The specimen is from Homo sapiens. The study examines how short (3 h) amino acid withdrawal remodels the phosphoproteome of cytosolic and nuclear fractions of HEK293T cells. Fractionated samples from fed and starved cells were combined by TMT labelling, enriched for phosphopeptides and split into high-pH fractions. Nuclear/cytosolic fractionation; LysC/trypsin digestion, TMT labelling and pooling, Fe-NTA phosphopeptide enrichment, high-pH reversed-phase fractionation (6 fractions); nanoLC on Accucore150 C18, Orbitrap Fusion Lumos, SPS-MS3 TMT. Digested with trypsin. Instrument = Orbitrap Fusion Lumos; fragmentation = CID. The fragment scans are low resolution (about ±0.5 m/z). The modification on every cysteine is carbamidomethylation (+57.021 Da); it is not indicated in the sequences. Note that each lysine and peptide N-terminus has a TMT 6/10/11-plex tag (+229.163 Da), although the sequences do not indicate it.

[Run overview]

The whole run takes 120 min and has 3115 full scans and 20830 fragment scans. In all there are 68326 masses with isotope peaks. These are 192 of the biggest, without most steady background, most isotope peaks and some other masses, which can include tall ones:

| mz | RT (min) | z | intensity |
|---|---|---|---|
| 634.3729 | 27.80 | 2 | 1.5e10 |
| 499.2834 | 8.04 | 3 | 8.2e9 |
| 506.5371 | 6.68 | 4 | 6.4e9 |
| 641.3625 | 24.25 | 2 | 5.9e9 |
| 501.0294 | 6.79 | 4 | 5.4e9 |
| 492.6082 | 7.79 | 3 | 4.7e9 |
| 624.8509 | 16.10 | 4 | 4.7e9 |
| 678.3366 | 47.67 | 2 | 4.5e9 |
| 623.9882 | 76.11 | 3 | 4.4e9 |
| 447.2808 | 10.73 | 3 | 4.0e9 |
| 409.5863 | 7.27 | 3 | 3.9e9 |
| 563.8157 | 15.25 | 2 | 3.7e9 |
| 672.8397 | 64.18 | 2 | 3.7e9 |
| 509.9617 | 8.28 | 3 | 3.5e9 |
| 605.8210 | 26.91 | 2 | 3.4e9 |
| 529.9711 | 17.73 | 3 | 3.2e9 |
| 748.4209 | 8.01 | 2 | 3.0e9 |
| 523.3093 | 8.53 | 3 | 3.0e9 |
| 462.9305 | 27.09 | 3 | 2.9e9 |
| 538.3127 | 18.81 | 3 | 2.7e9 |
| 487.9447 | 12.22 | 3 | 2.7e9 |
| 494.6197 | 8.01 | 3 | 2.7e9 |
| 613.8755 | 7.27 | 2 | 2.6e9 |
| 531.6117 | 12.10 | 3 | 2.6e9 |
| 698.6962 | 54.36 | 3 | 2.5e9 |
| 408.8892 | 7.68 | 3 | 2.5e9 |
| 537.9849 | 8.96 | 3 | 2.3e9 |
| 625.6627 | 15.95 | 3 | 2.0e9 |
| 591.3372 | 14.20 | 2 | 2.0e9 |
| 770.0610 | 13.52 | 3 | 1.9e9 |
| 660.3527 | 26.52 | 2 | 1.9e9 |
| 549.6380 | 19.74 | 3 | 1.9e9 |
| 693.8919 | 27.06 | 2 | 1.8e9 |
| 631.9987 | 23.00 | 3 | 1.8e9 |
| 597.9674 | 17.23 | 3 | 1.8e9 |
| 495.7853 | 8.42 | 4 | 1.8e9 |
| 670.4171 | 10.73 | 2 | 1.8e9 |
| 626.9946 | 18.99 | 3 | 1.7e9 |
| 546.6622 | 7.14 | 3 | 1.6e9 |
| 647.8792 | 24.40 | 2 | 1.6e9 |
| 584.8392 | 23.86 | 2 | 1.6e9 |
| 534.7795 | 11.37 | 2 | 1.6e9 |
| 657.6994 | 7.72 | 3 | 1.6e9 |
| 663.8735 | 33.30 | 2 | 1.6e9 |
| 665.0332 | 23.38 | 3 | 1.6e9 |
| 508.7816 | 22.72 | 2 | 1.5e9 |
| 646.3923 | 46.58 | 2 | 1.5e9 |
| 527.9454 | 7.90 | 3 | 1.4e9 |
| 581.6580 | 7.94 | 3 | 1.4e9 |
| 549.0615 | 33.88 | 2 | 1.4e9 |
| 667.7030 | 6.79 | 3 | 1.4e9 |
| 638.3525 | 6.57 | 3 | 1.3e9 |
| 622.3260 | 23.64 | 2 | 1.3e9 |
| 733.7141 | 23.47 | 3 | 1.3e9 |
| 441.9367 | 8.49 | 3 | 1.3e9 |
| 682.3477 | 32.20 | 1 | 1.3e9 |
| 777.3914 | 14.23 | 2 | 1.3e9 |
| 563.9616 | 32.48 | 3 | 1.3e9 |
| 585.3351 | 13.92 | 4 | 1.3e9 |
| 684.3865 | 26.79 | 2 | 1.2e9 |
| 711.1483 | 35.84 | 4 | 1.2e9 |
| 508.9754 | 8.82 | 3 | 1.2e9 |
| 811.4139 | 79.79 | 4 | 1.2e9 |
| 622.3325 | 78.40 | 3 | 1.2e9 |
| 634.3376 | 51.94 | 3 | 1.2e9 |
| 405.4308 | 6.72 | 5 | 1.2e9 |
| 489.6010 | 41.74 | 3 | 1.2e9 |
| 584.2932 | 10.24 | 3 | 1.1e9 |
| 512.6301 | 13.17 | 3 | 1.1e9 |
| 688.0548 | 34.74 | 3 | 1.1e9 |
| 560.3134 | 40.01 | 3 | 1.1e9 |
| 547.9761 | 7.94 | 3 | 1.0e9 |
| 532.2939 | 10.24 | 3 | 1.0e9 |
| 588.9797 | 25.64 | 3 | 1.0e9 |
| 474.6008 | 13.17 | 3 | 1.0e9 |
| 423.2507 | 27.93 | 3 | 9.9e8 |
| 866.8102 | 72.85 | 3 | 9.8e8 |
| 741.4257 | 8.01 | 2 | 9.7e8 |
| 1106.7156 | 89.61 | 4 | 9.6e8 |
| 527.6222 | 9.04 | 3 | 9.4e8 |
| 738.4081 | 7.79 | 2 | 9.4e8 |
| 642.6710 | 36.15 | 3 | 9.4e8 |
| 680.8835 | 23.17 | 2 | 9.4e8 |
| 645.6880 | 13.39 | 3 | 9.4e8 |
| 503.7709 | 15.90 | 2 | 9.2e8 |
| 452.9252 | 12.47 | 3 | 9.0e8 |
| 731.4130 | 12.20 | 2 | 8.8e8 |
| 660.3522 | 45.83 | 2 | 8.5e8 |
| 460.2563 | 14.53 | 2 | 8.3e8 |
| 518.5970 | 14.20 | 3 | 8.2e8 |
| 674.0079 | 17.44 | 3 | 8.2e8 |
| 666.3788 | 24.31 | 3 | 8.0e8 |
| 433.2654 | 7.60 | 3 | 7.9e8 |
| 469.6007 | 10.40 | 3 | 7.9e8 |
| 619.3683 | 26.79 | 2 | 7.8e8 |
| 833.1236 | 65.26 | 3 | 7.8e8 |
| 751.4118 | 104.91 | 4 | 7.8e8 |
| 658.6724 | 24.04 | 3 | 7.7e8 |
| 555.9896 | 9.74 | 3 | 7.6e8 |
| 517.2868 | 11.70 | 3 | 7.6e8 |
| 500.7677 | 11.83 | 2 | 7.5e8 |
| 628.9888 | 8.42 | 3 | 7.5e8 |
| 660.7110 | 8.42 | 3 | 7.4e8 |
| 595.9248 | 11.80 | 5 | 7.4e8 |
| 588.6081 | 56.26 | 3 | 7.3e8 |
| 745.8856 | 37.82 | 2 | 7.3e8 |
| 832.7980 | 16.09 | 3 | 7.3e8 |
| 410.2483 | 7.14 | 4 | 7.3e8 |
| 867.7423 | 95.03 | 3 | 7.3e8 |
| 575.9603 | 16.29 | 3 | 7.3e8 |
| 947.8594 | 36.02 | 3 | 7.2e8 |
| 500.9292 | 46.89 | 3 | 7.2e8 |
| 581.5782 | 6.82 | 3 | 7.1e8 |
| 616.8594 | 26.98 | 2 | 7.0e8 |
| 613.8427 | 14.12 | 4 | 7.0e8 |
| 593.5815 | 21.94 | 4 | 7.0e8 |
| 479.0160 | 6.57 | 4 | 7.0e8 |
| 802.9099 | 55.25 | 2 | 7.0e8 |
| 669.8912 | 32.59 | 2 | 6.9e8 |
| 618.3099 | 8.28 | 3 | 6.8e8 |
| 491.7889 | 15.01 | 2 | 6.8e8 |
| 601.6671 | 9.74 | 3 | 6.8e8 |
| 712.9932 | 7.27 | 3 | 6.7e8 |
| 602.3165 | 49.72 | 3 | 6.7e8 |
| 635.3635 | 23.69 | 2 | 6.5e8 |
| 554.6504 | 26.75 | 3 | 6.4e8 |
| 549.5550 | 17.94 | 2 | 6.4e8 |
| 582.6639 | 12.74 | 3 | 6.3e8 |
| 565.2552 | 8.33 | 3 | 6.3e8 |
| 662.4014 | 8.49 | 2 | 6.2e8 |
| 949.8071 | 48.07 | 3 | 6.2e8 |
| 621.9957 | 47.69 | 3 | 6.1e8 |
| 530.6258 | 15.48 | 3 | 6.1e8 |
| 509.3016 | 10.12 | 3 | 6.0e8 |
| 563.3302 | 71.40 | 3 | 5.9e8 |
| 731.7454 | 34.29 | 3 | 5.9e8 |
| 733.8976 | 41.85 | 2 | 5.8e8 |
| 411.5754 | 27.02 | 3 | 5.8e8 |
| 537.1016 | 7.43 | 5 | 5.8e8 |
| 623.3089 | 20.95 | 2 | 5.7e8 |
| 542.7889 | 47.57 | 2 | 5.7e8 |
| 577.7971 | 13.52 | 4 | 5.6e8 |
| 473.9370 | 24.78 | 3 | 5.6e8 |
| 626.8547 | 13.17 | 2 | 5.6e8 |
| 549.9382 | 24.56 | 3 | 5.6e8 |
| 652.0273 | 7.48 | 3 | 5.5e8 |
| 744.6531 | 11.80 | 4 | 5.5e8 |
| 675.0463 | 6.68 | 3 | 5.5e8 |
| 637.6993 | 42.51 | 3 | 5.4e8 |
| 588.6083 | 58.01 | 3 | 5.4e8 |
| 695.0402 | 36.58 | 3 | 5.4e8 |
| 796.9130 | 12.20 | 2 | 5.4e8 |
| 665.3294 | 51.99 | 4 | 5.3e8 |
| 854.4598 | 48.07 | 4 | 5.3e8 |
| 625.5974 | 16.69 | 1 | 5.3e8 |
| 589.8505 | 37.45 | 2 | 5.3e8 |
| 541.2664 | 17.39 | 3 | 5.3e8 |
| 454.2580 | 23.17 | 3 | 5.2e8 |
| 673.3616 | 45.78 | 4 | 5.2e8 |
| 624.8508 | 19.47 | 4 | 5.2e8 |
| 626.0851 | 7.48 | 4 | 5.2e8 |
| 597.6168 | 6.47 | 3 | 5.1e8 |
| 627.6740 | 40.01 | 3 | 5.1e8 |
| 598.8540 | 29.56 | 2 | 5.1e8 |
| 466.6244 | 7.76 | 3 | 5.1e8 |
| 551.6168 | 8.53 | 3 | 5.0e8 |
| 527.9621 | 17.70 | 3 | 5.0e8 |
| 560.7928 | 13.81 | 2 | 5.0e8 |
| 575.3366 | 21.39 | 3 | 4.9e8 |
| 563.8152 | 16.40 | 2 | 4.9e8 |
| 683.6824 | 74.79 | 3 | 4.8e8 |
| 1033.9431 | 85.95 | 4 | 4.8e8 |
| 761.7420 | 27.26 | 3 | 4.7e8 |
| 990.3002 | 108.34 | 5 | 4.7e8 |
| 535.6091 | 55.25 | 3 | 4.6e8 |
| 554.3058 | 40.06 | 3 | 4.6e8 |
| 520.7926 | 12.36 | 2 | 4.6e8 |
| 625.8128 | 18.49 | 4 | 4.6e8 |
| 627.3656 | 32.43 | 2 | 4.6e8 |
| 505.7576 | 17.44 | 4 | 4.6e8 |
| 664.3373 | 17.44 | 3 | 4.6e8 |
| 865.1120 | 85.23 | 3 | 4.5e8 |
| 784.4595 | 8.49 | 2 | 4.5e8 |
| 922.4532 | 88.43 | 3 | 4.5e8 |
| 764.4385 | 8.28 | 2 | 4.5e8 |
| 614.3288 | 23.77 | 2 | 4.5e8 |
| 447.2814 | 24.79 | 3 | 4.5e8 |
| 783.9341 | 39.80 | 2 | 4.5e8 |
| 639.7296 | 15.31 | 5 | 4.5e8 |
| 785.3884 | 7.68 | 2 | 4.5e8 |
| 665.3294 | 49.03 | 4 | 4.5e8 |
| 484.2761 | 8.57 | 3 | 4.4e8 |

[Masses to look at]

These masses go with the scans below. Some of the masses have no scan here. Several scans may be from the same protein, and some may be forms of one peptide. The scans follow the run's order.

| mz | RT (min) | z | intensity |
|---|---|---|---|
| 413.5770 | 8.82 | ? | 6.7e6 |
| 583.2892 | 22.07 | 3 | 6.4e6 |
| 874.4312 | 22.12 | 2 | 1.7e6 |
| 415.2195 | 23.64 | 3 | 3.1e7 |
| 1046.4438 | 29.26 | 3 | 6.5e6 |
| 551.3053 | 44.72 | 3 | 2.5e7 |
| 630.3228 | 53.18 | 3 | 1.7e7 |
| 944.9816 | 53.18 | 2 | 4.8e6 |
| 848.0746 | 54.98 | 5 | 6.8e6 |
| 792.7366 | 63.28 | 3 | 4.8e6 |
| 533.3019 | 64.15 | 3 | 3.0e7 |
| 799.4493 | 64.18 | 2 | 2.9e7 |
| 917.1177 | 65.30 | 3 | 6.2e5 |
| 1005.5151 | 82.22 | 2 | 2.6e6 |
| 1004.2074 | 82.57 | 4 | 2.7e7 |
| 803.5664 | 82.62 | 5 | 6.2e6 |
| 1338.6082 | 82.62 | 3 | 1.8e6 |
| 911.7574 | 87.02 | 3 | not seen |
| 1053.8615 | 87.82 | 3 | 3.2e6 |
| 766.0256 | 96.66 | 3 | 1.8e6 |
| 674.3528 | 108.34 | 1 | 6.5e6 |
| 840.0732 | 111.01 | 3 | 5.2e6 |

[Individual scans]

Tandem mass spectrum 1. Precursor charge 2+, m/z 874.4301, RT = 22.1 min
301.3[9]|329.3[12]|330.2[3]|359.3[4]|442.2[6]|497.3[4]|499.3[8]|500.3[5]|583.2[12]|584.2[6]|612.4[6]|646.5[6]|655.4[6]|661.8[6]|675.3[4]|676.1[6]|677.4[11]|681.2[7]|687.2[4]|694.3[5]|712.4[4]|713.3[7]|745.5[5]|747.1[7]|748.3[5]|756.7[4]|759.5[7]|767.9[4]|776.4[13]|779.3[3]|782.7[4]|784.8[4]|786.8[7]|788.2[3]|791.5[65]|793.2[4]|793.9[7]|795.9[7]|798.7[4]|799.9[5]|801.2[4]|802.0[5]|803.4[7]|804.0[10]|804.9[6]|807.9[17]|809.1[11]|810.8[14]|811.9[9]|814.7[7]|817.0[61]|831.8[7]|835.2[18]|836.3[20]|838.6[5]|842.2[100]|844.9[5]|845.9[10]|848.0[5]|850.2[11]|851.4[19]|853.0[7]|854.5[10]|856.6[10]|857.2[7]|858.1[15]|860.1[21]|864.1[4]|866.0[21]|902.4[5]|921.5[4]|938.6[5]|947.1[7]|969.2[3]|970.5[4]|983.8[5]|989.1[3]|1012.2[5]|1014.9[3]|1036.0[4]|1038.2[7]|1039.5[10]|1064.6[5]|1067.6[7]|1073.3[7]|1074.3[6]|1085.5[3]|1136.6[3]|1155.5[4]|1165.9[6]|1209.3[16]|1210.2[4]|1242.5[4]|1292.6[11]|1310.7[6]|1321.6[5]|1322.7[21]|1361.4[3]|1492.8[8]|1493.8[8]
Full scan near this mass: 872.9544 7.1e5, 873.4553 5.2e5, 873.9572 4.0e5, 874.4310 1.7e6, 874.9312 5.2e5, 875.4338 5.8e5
Possible peptides:
1) VIGIS[Phospho]QEESHPSR	good
Identified fragments:
| m/z | ion |
|---|---|
| 359.3 | y3 |
| 583.2 | y5 |
| 712.4 | y6 |
| 1136.6 | y9 |
| 329.3 | b1 |
| 442.2 | b2 |
| 499.3 | b3 |
| 612.4 | b4 |
| 779.3 | b5 |
| 694.3 | y6-H2O |
| 1321.6 | y12-H3PO4 |
| 938.6 | b7-H3PO4 |
| 1067.6 | b8-H3PO4 |
| 301.3 | a1 |
| 584.2 | y5 13C |

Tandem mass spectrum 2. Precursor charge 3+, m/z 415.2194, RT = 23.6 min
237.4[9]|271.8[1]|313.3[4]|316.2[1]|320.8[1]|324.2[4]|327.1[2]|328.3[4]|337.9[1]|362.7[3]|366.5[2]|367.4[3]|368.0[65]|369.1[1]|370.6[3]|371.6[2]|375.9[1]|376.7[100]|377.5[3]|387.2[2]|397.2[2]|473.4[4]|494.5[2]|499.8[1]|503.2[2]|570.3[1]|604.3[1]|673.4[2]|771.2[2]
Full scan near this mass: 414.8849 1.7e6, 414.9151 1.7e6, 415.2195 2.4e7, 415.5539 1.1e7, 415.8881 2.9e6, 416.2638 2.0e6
Possible peptides: unassigned

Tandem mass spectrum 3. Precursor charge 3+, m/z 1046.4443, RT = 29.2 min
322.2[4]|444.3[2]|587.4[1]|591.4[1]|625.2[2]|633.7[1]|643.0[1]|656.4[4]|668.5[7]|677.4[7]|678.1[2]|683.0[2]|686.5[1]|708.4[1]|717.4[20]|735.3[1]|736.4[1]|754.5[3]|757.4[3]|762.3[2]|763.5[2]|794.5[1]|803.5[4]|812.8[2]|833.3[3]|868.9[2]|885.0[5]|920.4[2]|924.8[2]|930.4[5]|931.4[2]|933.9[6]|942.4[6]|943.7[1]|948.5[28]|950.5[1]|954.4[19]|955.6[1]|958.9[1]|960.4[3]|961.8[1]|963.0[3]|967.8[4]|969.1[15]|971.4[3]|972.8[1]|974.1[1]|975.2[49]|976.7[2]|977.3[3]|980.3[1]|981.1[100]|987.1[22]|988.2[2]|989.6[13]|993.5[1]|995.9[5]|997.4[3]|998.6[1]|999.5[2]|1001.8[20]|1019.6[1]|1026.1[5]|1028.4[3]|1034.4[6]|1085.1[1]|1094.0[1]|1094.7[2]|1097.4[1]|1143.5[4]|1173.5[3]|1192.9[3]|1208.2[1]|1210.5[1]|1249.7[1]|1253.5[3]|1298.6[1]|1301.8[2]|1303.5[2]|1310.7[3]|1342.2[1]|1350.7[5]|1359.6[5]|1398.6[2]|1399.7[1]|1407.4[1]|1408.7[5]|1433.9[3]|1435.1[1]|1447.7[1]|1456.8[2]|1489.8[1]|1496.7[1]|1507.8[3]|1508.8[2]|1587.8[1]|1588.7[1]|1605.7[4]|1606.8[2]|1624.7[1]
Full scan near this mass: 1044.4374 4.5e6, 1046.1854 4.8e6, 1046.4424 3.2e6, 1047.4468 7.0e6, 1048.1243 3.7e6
Possible peptides:
1) VDSSTNSS[Phospho]PSPQQSESLS[Phospho]PAHTSDFR	fair
Identified fragments:
| m/z | ion |
|---|---|
| 322.2 | y2 |
| 930.4 | y8 |
| 757.4 | y13²⁺ |
| 933.9 | y16²⁺ |
| 1026.1 | y18²⁺ |
| 885.0 | y16-H3PO4²⁺ |
| 989.6 | b8-H3PO4 |
| 1173.5 | b10-H3PO4 |
| 1253.5 | b10-H2O |
| 1350.7 | b11-H2O |
| 1359.6 | b24-H3PO4²⁺ |
| 931.4 | y8 13C |

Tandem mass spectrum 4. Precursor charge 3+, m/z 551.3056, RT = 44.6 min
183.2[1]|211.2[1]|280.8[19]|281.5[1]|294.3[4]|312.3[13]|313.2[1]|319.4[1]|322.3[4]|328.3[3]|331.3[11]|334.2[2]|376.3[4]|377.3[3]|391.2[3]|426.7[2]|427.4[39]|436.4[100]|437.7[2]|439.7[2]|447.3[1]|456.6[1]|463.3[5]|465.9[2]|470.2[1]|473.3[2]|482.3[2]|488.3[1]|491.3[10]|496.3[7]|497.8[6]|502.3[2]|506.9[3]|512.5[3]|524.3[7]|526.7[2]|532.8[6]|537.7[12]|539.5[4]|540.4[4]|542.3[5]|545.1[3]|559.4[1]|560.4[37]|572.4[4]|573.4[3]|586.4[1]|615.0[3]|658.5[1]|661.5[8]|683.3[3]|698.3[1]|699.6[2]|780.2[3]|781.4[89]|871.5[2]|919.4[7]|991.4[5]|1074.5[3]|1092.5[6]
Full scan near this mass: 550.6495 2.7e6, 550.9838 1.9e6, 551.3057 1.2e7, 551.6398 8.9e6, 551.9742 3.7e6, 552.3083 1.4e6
Possible peptides:
1) SSS[Phospho]PIPLTPSK	fair
2) SS[Phospho]SPIPLTPSK	speculative
3) S[Phospho]SSPIPLTPSK	speculative
Localization is not certain.
Identified fragments, assuming the first:
| m/z | ion |
|---|---|
| 463.3 | y2 |
| 560.4 | y3 |
| 280.8 | y3²⁺ |
| 661.5 | y4 |
| 331.3 | y4²⁺ |
| 871.5 | y6 |
| 436.4 | y6²⁺ |
| 781.4 | b5 |
| 439.7 | b6²⁺ |
| 991.4 | b7 |
| 496.3 | b7²⁺ |
| 1092.5 | b8 |
| 542.3 | y3-H2O |
| 427.4 | y6-H2O²⁺ |
| 473.3 | b3-H3PO4 |
| 683.3 | b5-H3PO4 |
| 1074.5 | b8-H2O |
| 497.8 | b8-H3PO4²⁺ |
| 537.7 | b8-H2O²⁺ |

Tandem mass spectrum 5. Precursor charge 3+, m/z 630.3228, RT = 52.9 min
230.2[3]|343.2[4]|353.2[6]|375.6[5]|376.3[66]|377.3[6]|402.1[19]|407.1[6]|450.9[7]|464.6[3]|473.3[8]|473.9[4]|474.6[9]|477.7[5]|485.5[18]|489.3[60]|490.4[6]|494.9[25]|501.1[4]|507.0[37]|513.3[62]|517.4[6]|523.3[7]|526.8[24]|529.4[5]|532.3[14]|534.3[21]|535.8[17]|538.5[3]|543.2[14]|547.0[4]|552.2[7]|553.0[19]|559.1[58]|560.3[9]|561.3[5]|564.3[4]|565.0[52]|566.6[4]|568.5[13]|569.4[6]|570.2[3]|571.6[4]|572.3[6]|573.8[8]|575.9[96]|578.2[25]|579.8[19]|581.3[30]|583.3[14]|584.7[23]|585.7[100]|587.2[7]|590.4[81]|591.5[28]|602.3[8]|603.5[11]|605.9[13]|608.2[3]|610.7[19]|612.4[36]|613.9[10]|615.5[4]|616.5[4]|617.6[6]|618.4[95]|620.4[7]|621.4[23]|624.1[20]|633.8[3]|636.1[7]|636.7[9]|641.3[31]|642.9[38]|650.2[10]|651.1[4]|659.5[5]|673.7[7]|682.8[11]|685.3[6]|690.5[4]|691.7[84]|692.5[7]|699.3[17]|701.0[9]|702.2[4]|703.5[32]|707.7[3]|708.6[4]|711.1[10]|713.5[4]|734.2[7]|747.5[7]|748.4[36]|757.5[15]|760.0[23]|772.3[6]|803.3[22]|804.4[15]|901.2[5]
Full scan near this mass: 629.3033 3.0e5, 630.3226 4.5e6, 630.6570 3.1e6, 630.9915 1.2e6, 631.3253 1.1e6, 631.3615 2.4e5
Possible peptides:
1) HS[Phospho]SIS[Phospho]PSTLTLK	fair
2) HSS[Phospho]IS[Phospho]PSTLTLK	speculative
Localization is not certain.
Identified fragments, assuming the first:
| m/z | ion |
|---|---|
| 376.3 | y1 |
| 489.3 | y2 |
| 590.4 | y3 |
| 703.5 | y4 |
| 494.9 | y7²⁺ |
| 578.2 | y8²⁺ |
| 534.3 | b2 |
| 621.4 | b3 |
| 543.2 | b7²⁺ |
| 701.0 | b10²⁺ |
| 757.5 | b11²⁺ |
| 529.4 | y8-H3PO4²⁺ |
| 523.3 | b3-H3PO4 |
| 803.3 | b5-H3PO4 |
| 450.9 | b6-H3PO4²⁺ |
| 641.3 | b9-H2O²⁺ |
| 708.6 | b11-H3PO4²⁺ |
| 748.4 | b11-H2O²⁺ |
| 377.3 | y1 13C |
| 490.4 | y2 13C |
| 591.5 | y3 13C |

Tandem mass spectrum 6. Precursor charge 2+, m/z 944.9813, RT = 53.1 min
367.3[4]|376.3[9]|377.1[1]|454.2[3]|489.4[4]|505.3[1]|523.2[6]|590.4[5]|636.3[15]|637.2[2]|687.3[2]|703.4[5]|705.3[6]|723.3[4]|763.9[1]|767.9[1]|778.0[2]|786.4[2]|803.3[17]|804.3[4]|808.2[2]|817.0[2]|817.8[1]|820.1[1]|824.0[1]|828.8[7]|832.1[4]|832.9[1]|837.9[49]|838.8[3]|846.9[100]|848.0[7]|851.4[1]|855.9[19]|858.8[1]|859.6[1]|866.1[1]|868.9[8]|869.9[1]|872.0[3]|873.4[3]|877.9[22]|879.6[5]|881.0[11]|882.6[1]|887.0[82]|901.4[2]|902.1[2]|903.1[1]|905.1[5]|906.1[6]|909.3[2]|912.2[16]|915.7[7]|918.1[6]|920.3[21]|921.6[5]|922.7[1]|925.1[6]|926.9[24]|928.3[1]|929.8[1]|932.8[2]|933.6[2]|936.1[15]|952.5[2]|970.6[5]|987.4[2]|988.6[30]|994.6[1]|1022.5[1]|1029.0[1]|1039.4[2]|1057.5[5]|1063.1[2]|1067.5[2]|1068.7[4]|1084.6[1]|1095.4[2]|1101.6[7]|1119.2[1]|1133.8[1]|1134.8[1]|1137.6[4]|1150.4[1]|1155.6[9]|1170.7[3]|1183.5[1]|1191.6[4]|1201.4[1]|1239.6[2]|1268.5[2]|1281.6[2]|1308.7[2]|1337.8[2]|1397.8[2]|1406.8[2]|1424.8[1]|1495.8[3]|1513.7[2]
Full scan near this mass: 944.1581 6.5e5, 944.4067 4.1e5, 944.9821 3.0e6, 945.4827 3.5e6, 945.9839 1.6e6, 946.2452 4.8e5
Possible peptides:
1) HSS[Phospho]IS[Phospho]PSTLTLK	good
2) HSS[Phospho]ISPS[Phospho]TLTLK	speculative
Localization is not certain.
Identified fragments, assuming the first:
| m/z | ion |
|---|---|
| 376.3 | y1 |
| 489.4 | y2 |
| 590.4 | y3 |
| 703.4 | y4 |
| 988.6 | y7 |
| 1155.6 | y8 |
| 367.3 | b1 |
| 454.2 | b2 |
| 901.4 | b5 |
| 970.6 | y7-H2O |
| 1057.5 | y8-H3PO4 |
| 1137.6 | y8-H2O |
| 1170.7 | y9-H3PO4 |
| 1337.8 | y10-H3PO4 |
| 1424.8 | y11-H3PO4 |
| 523.2 | b3-H3PO4 |
| 636.3 | b4-H3PO4 |
| 803.3 | b5-H3PO4 |
| 987.4 | b7-H3PO4 |
| 1281.6 | b9-H2O |
| 1495.8 | b11-H2O |
| 936.1 | p-H2O²⁺ |
| 637.2 | b4-H3PO4 13C |
| 804.3 | b5-H3PO4 13C |

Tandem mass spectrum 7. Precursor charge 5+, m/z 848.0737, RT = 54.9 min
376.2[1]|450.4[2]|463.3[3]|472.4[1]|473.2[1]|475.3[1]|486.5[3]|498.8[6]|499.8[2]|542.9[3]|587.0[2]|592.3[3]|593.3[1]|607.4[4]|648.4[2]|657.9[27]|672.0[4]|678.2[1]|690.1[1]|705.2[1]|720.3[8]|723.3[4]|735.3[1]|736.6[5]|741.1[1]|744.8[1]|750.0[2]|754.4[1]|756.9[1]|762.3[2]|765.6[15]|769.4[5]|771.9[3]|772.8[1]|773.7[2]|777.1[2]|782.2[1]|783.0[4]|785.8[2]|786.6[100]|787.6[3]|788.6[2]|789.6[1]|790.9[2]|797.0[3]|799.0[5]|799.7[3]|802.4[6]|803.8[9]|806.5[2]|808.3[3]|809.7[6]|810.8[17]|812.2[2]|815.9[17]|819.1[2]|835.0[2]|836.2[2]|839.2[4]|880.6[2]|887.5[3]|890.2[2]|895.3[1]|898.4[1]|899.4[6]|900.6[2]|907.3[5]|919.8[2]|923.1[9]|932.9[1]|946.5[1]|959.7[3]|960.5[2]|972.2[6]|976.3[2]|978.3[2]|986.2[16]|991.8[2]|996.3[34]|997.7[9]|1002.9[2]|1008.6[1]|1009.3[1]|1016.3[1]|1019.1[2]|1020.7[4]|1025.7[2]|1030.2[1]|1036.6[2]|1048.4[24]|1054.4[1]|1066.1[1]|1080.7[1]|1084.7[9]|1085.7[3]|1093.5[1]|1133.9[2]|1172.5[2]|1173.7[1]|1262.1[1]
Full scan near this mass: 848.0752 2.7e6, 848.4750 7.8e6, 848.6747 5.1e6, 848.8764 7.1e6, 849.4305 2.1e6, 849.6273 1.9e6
Possible peptides:
1) KQQQLEEEAAKPPEPEKPVS[Phospho]PPPIESK	firm
Identified fragments:
| m/z | ion |
|---|---|
| 463.3 | y2 |
| 592.3 | y3 |
| 802.4 | y5 |
| 899.4 | y6 |
| 996.3 | y7 |
| 498.8 | y7²⁺ |
| 972.2 | y13²⁺ |
| 542.9 | b5²⁺ |
| 607.4 | b6²⁺ |
| 771.9 | b9²⁺ |
| 986.2 | b11²⁺ |
| 765.6 | b14³⁺ |
| 923.1 | y13-H3PO4²⁺ |
| 1048.4 | b20-H3PO4³⁺ |
| 1084.7 | b5 or y16-H3PO4²⁺ |
| 593.3 | y3 13C |
| 900.6 | y6 13C |

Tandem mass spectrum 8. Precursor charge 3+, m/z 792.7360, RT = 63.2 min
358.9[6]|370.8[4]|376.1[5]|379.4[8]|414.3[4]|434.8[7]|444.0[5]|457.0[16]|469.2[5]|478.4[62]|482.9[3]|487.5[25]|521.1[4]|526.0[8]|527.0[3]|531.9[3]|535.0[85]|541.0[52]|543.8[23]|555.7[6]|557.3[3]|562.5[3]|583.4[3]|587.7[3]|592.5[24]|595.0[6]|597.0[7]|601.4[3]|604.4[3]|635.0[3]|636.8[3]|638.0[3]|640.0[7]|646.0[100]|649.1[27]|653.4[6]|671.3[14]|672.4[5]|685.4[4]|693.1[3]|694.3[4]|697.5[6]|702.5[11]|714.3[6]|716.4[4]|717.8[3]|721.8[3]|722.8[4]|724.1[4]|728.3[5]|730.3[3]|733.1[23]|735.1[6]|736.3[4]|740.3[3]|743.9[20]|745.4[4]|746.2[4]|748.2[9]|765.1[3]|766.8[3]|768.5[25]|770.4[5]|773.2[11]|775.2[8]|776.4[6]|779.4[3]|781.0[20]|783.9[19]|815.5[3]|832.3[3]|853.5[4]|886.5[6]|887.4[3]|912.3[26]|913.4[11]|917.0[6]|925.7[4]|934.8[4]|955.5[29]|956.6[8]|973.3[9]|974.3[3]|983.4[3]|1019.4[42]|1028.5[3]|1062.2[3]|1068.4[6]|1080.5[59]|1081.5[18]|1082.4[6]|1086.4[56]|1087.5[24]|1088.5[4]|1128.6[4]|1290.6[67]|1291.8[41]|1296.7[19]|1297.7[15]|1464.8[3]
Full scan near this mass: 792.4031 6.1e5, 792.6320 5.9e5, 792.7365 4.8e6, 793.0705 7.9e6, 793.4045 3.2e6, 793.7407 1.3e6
Possible peptides:
1) ALEQSQSLPLPAPTSTS[Phospho]PSR	good
2) ALEQSQSLPLPAPTSTSPS[Phospho]R	speculative
Localization is not certain.
Identified fragments, assuming the first:
| m/z | ion |
|---|---|
| 714.3 | y6 |
| 912.3 | y8 |
| 457.0 | y8²⁺ |
| 983.4 | y9 |
| 1080.5 | y10 |
| 541.0 | y10²⁺ |
| 1290.6 | y12 |
| 646.0 | y12²⁺ |
| 702.5 | y13²⁺ |
| 853.5 | y16²⁺ |
| 414.3 | b2 |
| 671.3 | b4 |
| 886.5 | b6 |
| 487.5 | b7²⁺ |
| 1086.4 | b8 |
| 543.8 | b8²⁺ |
| 592.5 | b9²⁺ |
| 1296.7 | b10 |
| 649.1 | b10²⁺ |
| 1464.8 | b12 |
| 733.1 | b12²⁺ |
| 955.5 | b7-H2O |
| 672.4 | b4 13C |
| 887.4 | b6 13C |
| 913.4 | y8 13C |
| 956.6 | b7-H2O 13C |
| 1081.5 | y10 13C |
| 1087.5 | b8 13C |
| 1291.8 | y12 13C |
| 1297.7 | b10 13C |

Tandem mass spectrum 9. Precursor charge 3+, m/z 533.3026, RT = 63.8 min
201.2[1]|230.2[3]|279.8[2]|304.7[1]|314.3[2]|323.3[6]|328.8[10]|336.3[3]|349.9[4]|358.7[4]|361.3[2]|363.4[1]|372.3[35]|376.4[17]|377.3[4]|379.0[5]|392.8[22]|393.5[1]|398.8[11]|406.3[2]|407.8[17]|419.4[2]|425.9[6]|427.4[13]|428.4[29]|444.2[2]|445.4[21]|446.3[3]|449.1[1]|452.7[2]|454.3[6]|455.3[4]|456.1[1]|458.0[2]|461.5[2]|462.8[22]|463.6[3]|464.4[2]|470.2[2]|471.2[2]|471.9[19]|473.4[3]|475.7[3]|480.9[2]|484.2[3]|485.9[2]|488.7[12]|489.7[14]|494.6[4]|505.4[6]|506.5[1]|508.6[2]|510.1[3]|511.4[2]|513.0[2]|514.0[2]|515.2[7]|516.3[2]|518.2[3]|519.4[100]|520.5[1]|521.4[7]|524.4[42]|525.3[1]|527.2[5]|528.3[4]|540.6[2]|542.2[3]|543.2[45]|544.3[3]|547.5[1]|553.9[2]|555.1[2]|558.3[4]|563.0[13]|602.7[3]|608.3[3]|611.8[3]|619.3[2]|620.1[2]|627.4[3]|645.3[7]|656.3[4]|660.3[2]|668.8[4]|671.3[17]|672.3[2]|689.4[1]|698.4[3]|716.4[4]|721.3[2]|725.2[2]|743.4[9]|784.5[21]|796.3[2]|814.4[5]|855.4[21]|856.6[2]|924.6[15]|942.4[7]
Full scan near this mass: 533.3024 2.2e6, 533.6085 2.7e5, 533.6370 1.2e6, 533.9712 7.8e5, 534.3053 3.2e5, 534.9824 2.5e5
Possible peptides:
1) IAQEIASLS[Phospho]K	good
Identified fragments:
| m/z | ion |
|---|---|
| 376.4 | y1 |
| 543.2 | y2 |
| 656.3 | y3 |
| 328.8 | y3²⁺ |
| 743.4 | y4 |
| 372.3 | y4²⁺ |
| 814.4 | y5 |
| 407.8 | y5²⁺ |
| 542.2 | b3 |
| 671.3 | b4 |
| 784.5 | b5 |
| 392.8 | b5²⁺ |
| 855.4 | b6 |
| 428.4 | b6²⁺ |
| 942.4 | b7 |
| 471.9 | b7²⁺ |
| 445.4 | y2-H3PO4 |
| 558.3 | y3-H3PO4 |
| 645.3 | y4-H3PO4 |
| 716.4 | y5-H3PO4 |
| 398.8 | y5-H2O²⁺ |
| 524.4 | b3-H2O |
| 924.6 | b7-H2O |
| 462.8 | b7-H2O²⁺ |
| 519.4 | b8-H2O²⁺ |
| 563.0 | b9-H3PO4²⁺ |
| 377.3 | y1 13C |
| 446.3 | y2-H3PO4 13C |
| 525.3 | b3-H2O 13C |
| 544.3 | y2 13C |
| 672.3 | b4 13C |
| 856.6 | b6 13C |

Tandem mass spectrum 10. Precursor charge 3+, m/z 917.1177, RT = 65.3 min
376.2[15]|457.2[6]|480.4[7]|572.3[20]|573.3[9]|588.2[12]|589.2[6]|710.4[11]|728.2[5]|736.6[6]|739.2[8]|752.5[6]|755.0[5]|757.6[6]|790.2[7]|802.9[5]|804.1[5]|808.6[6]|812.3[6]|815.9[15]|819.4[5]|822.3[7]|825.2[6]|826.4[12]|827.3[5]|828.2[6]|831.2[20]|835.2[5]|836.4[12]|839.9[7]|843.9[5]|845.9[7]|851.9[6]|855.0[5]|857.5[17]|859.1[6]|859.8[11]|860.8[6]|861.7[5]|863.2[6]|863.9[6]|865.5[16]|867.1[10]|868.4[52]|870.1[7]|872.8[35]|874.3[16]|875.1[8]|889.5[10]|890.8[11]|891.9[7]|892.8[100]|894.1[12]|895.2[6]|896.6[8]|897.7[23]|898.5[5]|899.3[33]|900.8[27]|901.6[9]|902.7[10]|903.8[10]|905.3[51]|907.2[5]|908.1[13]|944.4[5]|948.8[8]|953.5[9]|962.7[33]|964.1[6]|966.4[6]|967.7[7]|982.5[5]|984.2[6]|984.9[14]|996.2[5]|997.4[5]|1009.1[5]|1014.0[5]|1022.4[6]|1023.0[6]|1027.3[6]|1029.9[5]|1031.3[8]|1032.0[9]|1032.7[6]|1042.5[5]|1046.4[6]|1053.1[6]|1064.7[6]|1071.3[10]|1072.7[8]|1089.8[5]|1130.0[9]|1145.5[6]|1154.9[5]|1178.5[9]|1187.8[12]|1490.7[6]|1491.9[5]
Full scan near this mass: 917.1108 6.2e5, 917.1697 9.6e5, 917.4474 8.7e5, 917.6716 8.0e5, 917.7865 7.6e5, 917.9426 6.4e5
Possible peptides:
1) VQMPPSYLDTESTSGTSS[Phospho]PVK	good
2) VQMPPSYLDTESTSGTS[Phospho]SPVK	speculative
Localization is not certain.
Identified fragments, assuming the first:
| m/z | ion |
|---|---|
| 376.2 | y1 |
| 572.3 | y3 |
| 739.2 | y4 |
| 826.4 | y5 |
| 802.9 | y13²⁺ |
| 859.8 | y14²⁺ |
| 984.9 | y16²⁺ |
| 457.2 | b2 |
| 588.2 | b3 |
| 1145.5 | b8 |
| 1490.7 | b11 |
| 839.9 | b13²⁺ |
| 962.7 | b16²⁺ |
| 1187.8 | b20²⁺ |
| 831.2 | b13-H2O²⁺ |
| 874.3 | b14-H2O²⁺ |
| 953.5 | b16-H2O²⁺ |
| 1178.5 | b20-H2O²⁺ |
| 573.3 | y3 13C |
| 589.2 | b3 13C |
| 827.3 | y5 13C |
| 1491.9 | b11 13C |

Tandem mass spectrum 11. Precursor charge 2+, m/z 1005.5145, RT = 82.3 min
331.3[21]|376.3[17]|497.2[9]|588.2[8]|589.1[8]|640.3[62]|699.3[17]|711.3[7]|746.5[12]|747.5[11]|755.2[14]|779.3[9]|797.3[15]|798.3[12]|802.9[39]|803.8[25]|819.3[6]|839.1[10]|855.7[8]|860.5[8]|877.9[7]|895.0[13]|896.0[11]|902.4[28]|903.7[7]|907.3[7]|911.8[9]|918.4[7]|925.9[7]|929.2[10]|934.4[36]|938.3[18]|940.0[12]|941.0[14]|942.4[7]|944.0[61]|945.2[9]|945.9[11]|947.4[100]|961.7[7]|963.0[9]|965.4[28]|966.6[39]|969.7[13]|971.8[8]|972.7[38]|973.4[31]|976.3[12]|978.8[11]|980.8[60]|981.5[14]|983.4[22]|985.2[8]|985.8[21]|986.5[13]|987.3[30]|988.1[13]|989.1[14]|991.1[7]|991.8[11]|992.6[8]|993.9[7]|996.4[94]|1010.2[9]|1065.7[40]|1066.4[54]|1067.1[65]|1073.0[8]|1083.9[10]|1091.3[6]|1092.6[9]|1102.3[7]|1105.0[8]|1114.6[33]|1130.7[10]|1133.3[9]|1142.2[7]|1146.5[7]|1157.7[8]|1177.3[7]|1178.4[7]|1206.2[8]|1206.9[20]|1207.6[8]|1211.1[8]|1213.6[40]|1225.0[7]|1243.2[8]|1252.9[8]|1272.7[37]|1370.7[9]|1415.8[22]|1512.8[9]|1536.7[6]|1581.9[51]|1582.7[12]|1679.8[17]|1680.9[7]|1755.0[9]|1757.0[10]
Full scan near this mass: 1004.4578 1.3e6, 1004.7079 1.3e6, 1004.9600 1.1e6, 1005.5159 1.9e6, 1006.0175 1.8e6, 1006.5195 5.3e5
Possible peptides:
1) TPS[Phospho]SDVLVFDYTK	good
2) TPSS[Phospho]DVLVFDYTK	speculative
Localization is not certain.
Identified fragments, assuming the first:
| m/z | ion |
|---|---|
| 376.3 | y1 |
| 640.3 | y3 |
| 755.2 | y4 |
| 902.4 | y5 |
| 1114.6 | y7 |
| 1213.6 | y8 |
| 1415.8 | y10 |
| 1679.8 | y12 |
| 331.3 | b1 |
| 797.3 | b5 |
| 1370.7 | b10 |
| 1581.9 | y12-H3PO4 |
| 497.2 | b3-H3PO4 |
| 699.3 | b5-H3PO4 |
| 779.3 | b5-H2O |
| 1157.7 | b9-H3PO4 |
| 1272.7 | b10-H3PO4 |
| 1536.7 | b12-H3PO4 |
| 996.4 | p-H2O²⁺ |
| 1680.9 | y12 13C |

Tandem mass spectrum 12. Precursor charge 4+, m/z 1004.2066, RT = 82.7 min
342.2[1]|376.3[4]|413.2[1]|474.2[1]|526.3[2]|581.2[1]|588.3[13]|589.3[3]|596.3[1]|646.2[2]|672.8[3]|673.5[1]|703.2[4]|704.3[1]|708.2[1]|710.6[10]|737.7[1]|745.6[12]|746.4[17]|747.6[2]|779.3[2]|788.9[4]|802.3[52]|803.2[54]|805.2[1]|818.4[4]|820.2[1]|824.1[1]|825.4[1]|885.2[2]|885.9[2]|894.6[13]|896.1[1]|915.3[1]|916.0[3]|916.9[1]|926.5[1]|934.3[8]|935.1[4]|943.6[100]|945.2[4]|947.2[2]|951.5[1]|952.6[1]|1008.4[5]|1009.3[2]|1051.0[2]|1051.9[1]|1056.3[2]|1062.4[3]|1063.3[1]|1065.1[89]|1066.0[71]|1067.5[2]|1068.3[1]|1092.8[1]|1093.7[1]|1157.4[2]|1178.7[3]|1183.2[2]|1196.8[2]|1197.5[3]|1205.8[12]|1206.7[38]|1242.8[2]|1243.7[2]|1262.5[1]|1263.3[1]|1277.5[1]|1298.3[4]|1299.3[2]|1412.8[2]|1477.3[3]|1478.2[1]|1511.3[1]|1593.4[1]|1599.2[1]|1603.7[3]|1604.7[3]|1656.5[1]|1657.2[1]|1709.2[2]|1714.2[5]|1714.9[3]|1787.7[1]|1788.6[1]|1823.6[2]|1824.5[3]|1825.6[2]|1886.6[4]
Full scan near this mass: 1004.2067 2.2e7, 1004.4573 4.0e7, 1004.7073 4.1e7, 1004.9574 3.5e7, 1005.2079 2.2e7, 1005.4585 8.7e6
Possible peptides:
1) MLPHAPGVQMQAIPEDAIPEES[Phospho]GDEDEDDPDK	firm
Identified fragments:
| m/z | ion |
|---|---|
| 376.3 | y1 |
| 588.3 | y3 |
| 818.4 | y5 |
| 1062.4 | y7 |
| 943.6 | y14²⁺ |
| 1205.8 | y19²⁺ |
| 1298.3 | y21²⁺ |
| 779.3 | b5 |
| 710.6 | b11²⁺ |
| 746.4 | b12²⁺ |
| 802.3 | b13²⁺ |
| 916.0 | b15²⁺ |
| 1008.4 | b17²⁺ |
| 1065.1 | b18²⁺ |
| 1787.7 | y14-H3PO4 |
| 894.6 | y14-H3PO4²⁺ |
| 589.3 | y3 13C |
| 1063.3 | y7 13C |

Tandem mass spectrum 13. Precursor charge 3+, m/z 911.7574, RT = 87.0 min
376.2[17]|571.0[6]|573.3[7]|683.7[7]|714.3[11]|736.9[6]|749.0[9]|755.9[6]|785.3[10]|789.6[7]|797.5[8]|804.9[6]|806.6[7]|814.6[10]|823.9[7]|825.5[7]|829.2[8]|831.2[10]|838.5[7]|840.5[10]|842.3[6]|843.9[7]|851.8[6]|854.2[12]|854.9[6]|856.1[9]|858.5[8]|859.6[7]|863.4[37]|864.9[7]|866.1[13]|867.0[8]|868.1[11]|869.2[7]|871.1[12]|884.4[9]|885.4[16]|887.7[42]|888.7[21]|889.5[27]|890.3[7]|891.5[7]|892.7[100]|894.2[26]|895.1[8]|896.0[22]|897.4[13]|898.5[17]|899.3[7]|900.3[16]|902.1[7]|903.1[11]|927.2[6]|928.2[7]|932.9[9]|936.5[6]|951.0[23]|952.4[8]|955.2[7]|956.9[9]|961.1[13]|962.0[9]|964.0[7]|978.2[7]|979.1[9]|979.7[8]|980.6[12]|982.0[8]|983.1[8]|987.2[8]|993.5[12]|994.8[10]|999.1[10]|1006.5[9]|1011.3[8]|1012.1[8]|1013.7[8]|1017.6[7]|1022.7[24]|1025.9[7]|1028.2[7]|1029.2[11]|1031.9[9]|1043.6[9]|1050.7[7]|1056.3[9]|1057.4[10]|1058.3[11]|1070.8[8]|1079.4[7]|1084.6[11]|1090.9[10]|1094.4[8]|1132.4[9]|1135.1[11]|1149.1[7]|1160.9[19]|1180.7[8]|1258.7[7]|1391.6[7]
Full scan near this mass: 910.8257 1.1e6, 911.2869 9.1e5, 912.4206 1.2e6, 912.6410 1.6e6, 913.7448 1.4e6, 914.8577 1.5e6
Possible peptides: unassigned

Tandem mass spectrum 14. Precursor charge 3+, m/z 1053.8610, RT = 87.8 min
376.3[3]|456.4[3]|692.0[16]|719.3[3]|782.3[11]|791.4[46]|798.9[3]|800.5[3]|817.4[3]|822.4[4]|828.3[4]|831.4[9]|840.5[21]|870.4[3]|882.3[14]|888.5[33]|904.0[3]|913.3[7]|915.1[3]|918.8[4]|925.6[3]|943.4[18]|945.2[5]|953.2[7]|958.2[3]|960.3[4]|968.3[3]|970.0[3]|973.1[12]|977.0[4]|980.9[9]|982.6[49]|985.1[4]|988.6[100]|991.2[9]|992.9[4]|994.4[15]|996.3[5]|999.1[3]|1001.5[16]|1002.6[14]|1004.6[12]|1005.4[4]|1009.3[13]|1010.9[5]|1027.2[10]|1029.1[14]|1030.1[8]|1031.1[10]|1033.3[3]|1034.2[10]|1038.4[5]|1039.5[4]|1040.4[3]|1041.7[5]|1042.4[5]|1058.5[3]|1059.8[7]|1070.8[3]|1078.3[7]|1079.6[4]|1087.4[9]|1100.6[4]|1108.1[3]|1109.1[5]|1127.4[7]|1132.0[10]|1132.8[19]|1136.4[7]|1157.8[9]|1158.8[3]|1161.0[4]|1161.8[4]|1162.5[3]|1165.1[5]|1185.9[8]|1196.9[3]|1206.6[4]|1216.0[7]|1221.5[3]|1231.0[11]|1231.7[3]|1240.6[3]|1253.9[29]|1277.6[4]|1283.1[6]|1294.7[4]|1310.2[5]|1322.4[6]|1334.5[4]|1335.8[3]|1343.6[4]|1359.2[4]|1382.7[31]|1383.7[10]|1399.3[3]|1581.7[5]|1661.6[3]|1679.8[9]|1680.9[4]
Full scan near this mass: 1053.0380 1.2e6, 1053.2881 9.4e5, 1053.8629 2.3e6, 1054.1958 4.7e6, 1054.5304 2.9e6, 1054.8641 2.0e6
Possible peptides:
1) DLSLGLDDS[Phospho]RTNT[Phospho]PQGVLPSSQLK	good
2) DLSLGLDDSRT[Phospho]NT[Phospho]PQGVLPSSQLK	speculative
Localization is not certain.
Identified fragments, assuming the first:
| m/z | ion |
|---|---|
| 376.3 | y1 |
| 791.4 | y5 |
| 888.5 | y6 |
| 1001.5 | y7 |
| 1100.6 | y8 |
| 1382.7 | y11 |
| 692.0 | y11²⁺ |
| 782.3 | y12²⁺ |
| 1109.1 | y17²⁺ |
| 943.4 | b7 |
| 1058.5 | b8 |
| 798.9 | b12²⁺ |
| 1359.2 | y23-H3PO4²⁺ |
| 1679.8 | b13-H3PO4 |
| 840.5 | b13-H3PO4²⁺ |
| 953.2 | b15-H3PO4²⁺ |
| 1031.1 | b17-H3PO4²⁺ |
| 1087.4 | b18-H3PO4²⁺ |
| 1343.6 | b23-H3PO4²⁺ |
| 1157.8 | y9 or y18-H2O²⁺ |
| 1383.7 | y11 13C |

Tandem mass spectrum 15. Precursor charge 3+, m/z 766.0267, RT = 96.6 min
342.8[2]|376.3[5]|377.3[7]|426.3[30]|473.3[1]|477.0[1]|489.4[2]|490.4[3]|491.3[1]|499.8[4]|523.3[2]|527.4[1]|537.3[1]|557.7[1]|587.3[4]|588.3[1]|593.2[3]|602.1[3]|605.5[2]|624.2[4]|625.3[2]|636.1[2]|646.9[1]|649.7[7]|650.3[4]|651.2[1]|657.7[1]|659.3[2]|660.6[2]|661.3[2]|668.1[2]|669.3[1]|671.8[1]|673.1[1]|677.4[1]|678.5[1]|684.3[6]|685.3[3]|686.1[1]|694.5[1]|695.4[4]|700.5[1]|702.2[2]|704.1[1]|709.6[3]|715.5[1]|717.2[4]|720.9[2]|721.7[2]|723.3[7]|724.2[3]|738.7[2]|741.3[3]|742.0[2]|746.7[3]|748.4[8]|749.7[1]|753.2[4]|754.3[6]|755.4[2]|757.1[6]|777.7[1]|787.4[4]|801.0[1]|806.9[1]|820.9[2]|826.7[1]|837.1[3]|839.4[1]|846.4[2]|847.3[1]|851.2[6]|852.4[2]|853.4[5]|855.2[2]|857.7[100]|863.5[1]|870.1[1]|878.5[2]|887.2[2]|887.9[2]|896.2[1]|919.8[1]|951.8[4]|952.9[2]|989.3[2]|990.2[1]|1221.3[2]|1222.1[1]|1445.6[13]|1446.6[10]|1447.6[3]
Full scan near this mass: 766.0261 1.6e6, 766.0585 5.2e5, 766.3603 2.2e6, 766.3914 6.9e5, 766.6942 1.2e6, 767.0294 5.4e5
Possible peptides:
1) KPS[Phospho]ES[Phospho]VAQRAMCSAR	firm
Identified fragments:
| m/z | ion |
|---|---|
| 624.2 | y5 |
| 490.4 | y8²⁺ |
| 587.3 | b1 |
| 684.3 | b2 |
| 342.8 | b2²⁺ |
| 837.1 | b10²⁺ |
| 377.3 | b3-H3PO4²⁺ |
| 853.4 | b11-H3PO4²⁺ |
| 426.3 | y7²⁺ or b3²⁺ |
| 1445.6 | b8 or y12 |
| 588.3 | b1 13C |
| 625.3 | y5 13C |
| 685.3 | b2 13C |

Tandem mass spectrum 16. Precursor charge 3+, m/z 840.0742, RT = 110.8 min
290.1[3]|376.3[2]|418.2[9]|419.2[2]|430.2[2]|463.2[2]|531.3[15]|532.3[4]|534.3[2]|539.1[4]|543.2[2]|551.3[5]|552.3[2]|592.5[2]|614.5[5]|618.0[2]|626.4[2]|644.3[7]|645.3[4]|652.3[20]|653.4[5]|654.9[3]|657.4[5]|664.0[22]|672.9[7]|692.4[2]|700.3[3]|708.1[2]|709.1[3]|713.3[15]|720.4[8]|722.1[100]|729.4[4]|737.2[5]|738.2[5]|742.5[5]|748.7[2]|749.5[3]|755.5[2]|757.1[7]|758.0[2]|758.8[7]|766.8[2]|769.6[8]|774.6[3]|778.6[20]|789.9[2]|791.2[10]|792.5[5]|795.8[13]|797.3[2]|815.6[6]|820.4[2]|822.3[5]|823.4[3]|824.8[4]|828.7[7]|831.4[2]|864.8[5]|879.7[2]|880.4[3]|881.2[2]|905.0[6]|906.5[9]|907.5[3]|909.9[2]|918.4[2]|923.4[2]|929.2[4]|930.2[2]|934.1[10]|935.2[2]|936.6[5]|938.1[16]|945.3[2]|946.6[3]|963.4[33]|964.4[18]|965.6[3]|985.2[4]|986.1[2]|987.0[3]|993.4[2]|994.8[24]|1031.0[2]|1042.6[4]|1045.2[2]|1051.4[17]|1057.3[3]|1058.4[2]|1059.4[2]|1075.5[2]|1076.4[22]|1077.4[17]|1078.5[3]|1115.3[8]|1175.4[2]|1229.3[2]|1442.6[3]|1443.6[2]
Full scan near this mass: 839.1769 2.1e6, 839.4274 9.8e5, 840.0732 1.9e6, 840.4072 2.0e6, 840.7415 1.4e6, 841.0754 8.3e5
Possible peptides:
1) SSFTPSS[Phospho]PENVIGDFLLQDR	fair
2) SSFTPS[Phospho]SPENVIGDFLLQDR	speculative
Localization is not certain.
Identified fragments, assuming the first:
| m/z | ion |
|---|---|
| 290.1 | y2 |
| 418.2 | y3 |
| 531.3 | y4 |
| 644.3 | y5 |
| 791.2 | y6 |
| 906.5 | y7 |
| 963.4 | y8 |
| 1076.4 | y9 |
| 934.1 | y16²⁺ |
| 551.3 | b3 |
| 652.3 | b4 |
| 1442.6 | b11 |
| 722.1 | b11²⁺ |
| 778.6 | b12²⁺ |
| 938.1 | b15²⁺ |
| 994.8 | b16²⁺ |
| 1051.4 | b17²⁺ |
| 626.4 | y5-H2O |
| 729.4 | b12-H3PO4²⁺ |
| 815.6 | b14-H3PO4²⁺ |
| 713.3 | b11-H2O²⁺ or b11-NH3²⁺ |
| 419.2 | y3 13C |
| 532.3 | y4 13C |
| 552.3 | b3 13C |
| 653.4 | b4 13C |
| 907.5 | y7 13C |
| 964.4 | y8 13C |
| 1077.4 | y9 13C |
| 1443.6 | b11 13C |

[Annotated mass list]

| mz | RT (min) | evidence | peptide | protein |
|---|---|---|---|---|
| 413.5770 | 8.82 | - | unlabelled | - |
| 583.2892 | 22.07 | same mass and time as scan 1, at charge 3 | VIGIS[Phospho]QEESHPSR | HIVEP1 |
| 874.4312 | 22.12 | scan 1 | VIGIS[Phospho]QEESHPSR | HIVEP1 |
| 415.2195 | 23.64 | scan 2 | unlabelled | - |
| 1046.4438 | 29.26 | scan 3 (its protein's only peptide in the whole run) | VDSSTNSS[Phospho]PSPQQSESLS[Phospho]PAHTSDFR (uncertain) | BCL7B, if the peptide is right (rests on one peptide) |
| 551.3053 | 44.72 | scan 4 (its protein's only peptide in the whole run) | SSS[Phospho]PIPLTPSK (site uncertain) | MSL3 (rests on one peptide) |
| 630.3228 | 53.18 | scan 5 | HS[Phospho]SIS[Phospho]PSTLTLK (site uncertain) | CDK13 |
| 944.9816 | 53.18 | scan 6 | HSS[Phospho]IS[Phospho]PSTLTLK (site uncertain) | CDK13 |
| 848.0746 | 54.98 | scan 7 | KQQQLEEEAAKPPEPEKPVS[Phospho]PPPIESK | NCOR2 |
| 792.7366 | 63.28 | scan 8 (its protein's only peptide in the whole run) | ALEQSQSLPLPAPTSTS[Phospho]PSR (site uncertain) | MCF2L (rests on one peptide) |
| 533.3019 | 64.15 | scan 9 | IAQEIASLS[Phospho]K | - |
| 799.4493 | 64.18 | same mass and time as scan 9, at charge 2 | IAQEIASLS[Phospho]K | - |
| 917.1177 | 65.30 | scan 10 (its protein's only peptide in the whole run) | VQMPPSYLDTESTSGTSS[Phospho]PVK (site uncertain) | DOP1B (rests on one peptide) |
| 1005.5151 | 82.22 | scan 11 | TPS[Phospho]SDVLVFDYTK (site uncertain) | RBBP4 (or a close relative) |
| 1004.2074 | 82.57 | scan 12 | MLPHAPGVQMQAIPEDAIPEES[Phospho]GDEDEDDPDK | HDAC1 |
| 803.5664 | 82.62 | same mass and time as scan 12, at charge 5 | MLPHAPGVQMQAIPEDAIPEES[Phospho]GDEDEDDPDK | HDAC1 |
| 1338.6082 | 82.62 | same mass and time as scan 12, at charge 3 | MLPHAPGVQMQAIPEDAIPEES[Phospho]GDEDEDDPDK | HDAC1 |
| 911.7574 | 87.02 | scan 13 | unlabelled | - |
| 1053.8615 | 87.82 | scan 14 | DLSLGLDDS[Phospho]RTNT[Phospho]PQGVLPSSQLK (site uncertain) | CDK13 |
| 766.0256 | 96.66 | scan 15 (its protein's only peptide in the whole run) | KPS[Phospho]ES[Phospho]VAQRAMCSAR | GAS8-AS1 (rests on one peptide) |
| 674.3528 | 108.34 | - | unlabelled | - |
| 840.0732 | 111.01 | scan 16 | SSFTPSS[Phospho]PENVIGDFLLQDR (site uncertain) | HIVEP1 |

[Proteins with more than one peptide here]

- Scans 1 and 16: 2 peptides of Zinc finger protein 40 (HIVEP1, P15822). These scans cover residues 531-550 and 1176-1188 of its 2718 residues.
- Scans 5, 6 and 14: 2 peptides of Cyclin-dependent kinase 13 (CDK13, Q14004). These scans cover residues 435-446 and 1046-1069 of its 1512 residues.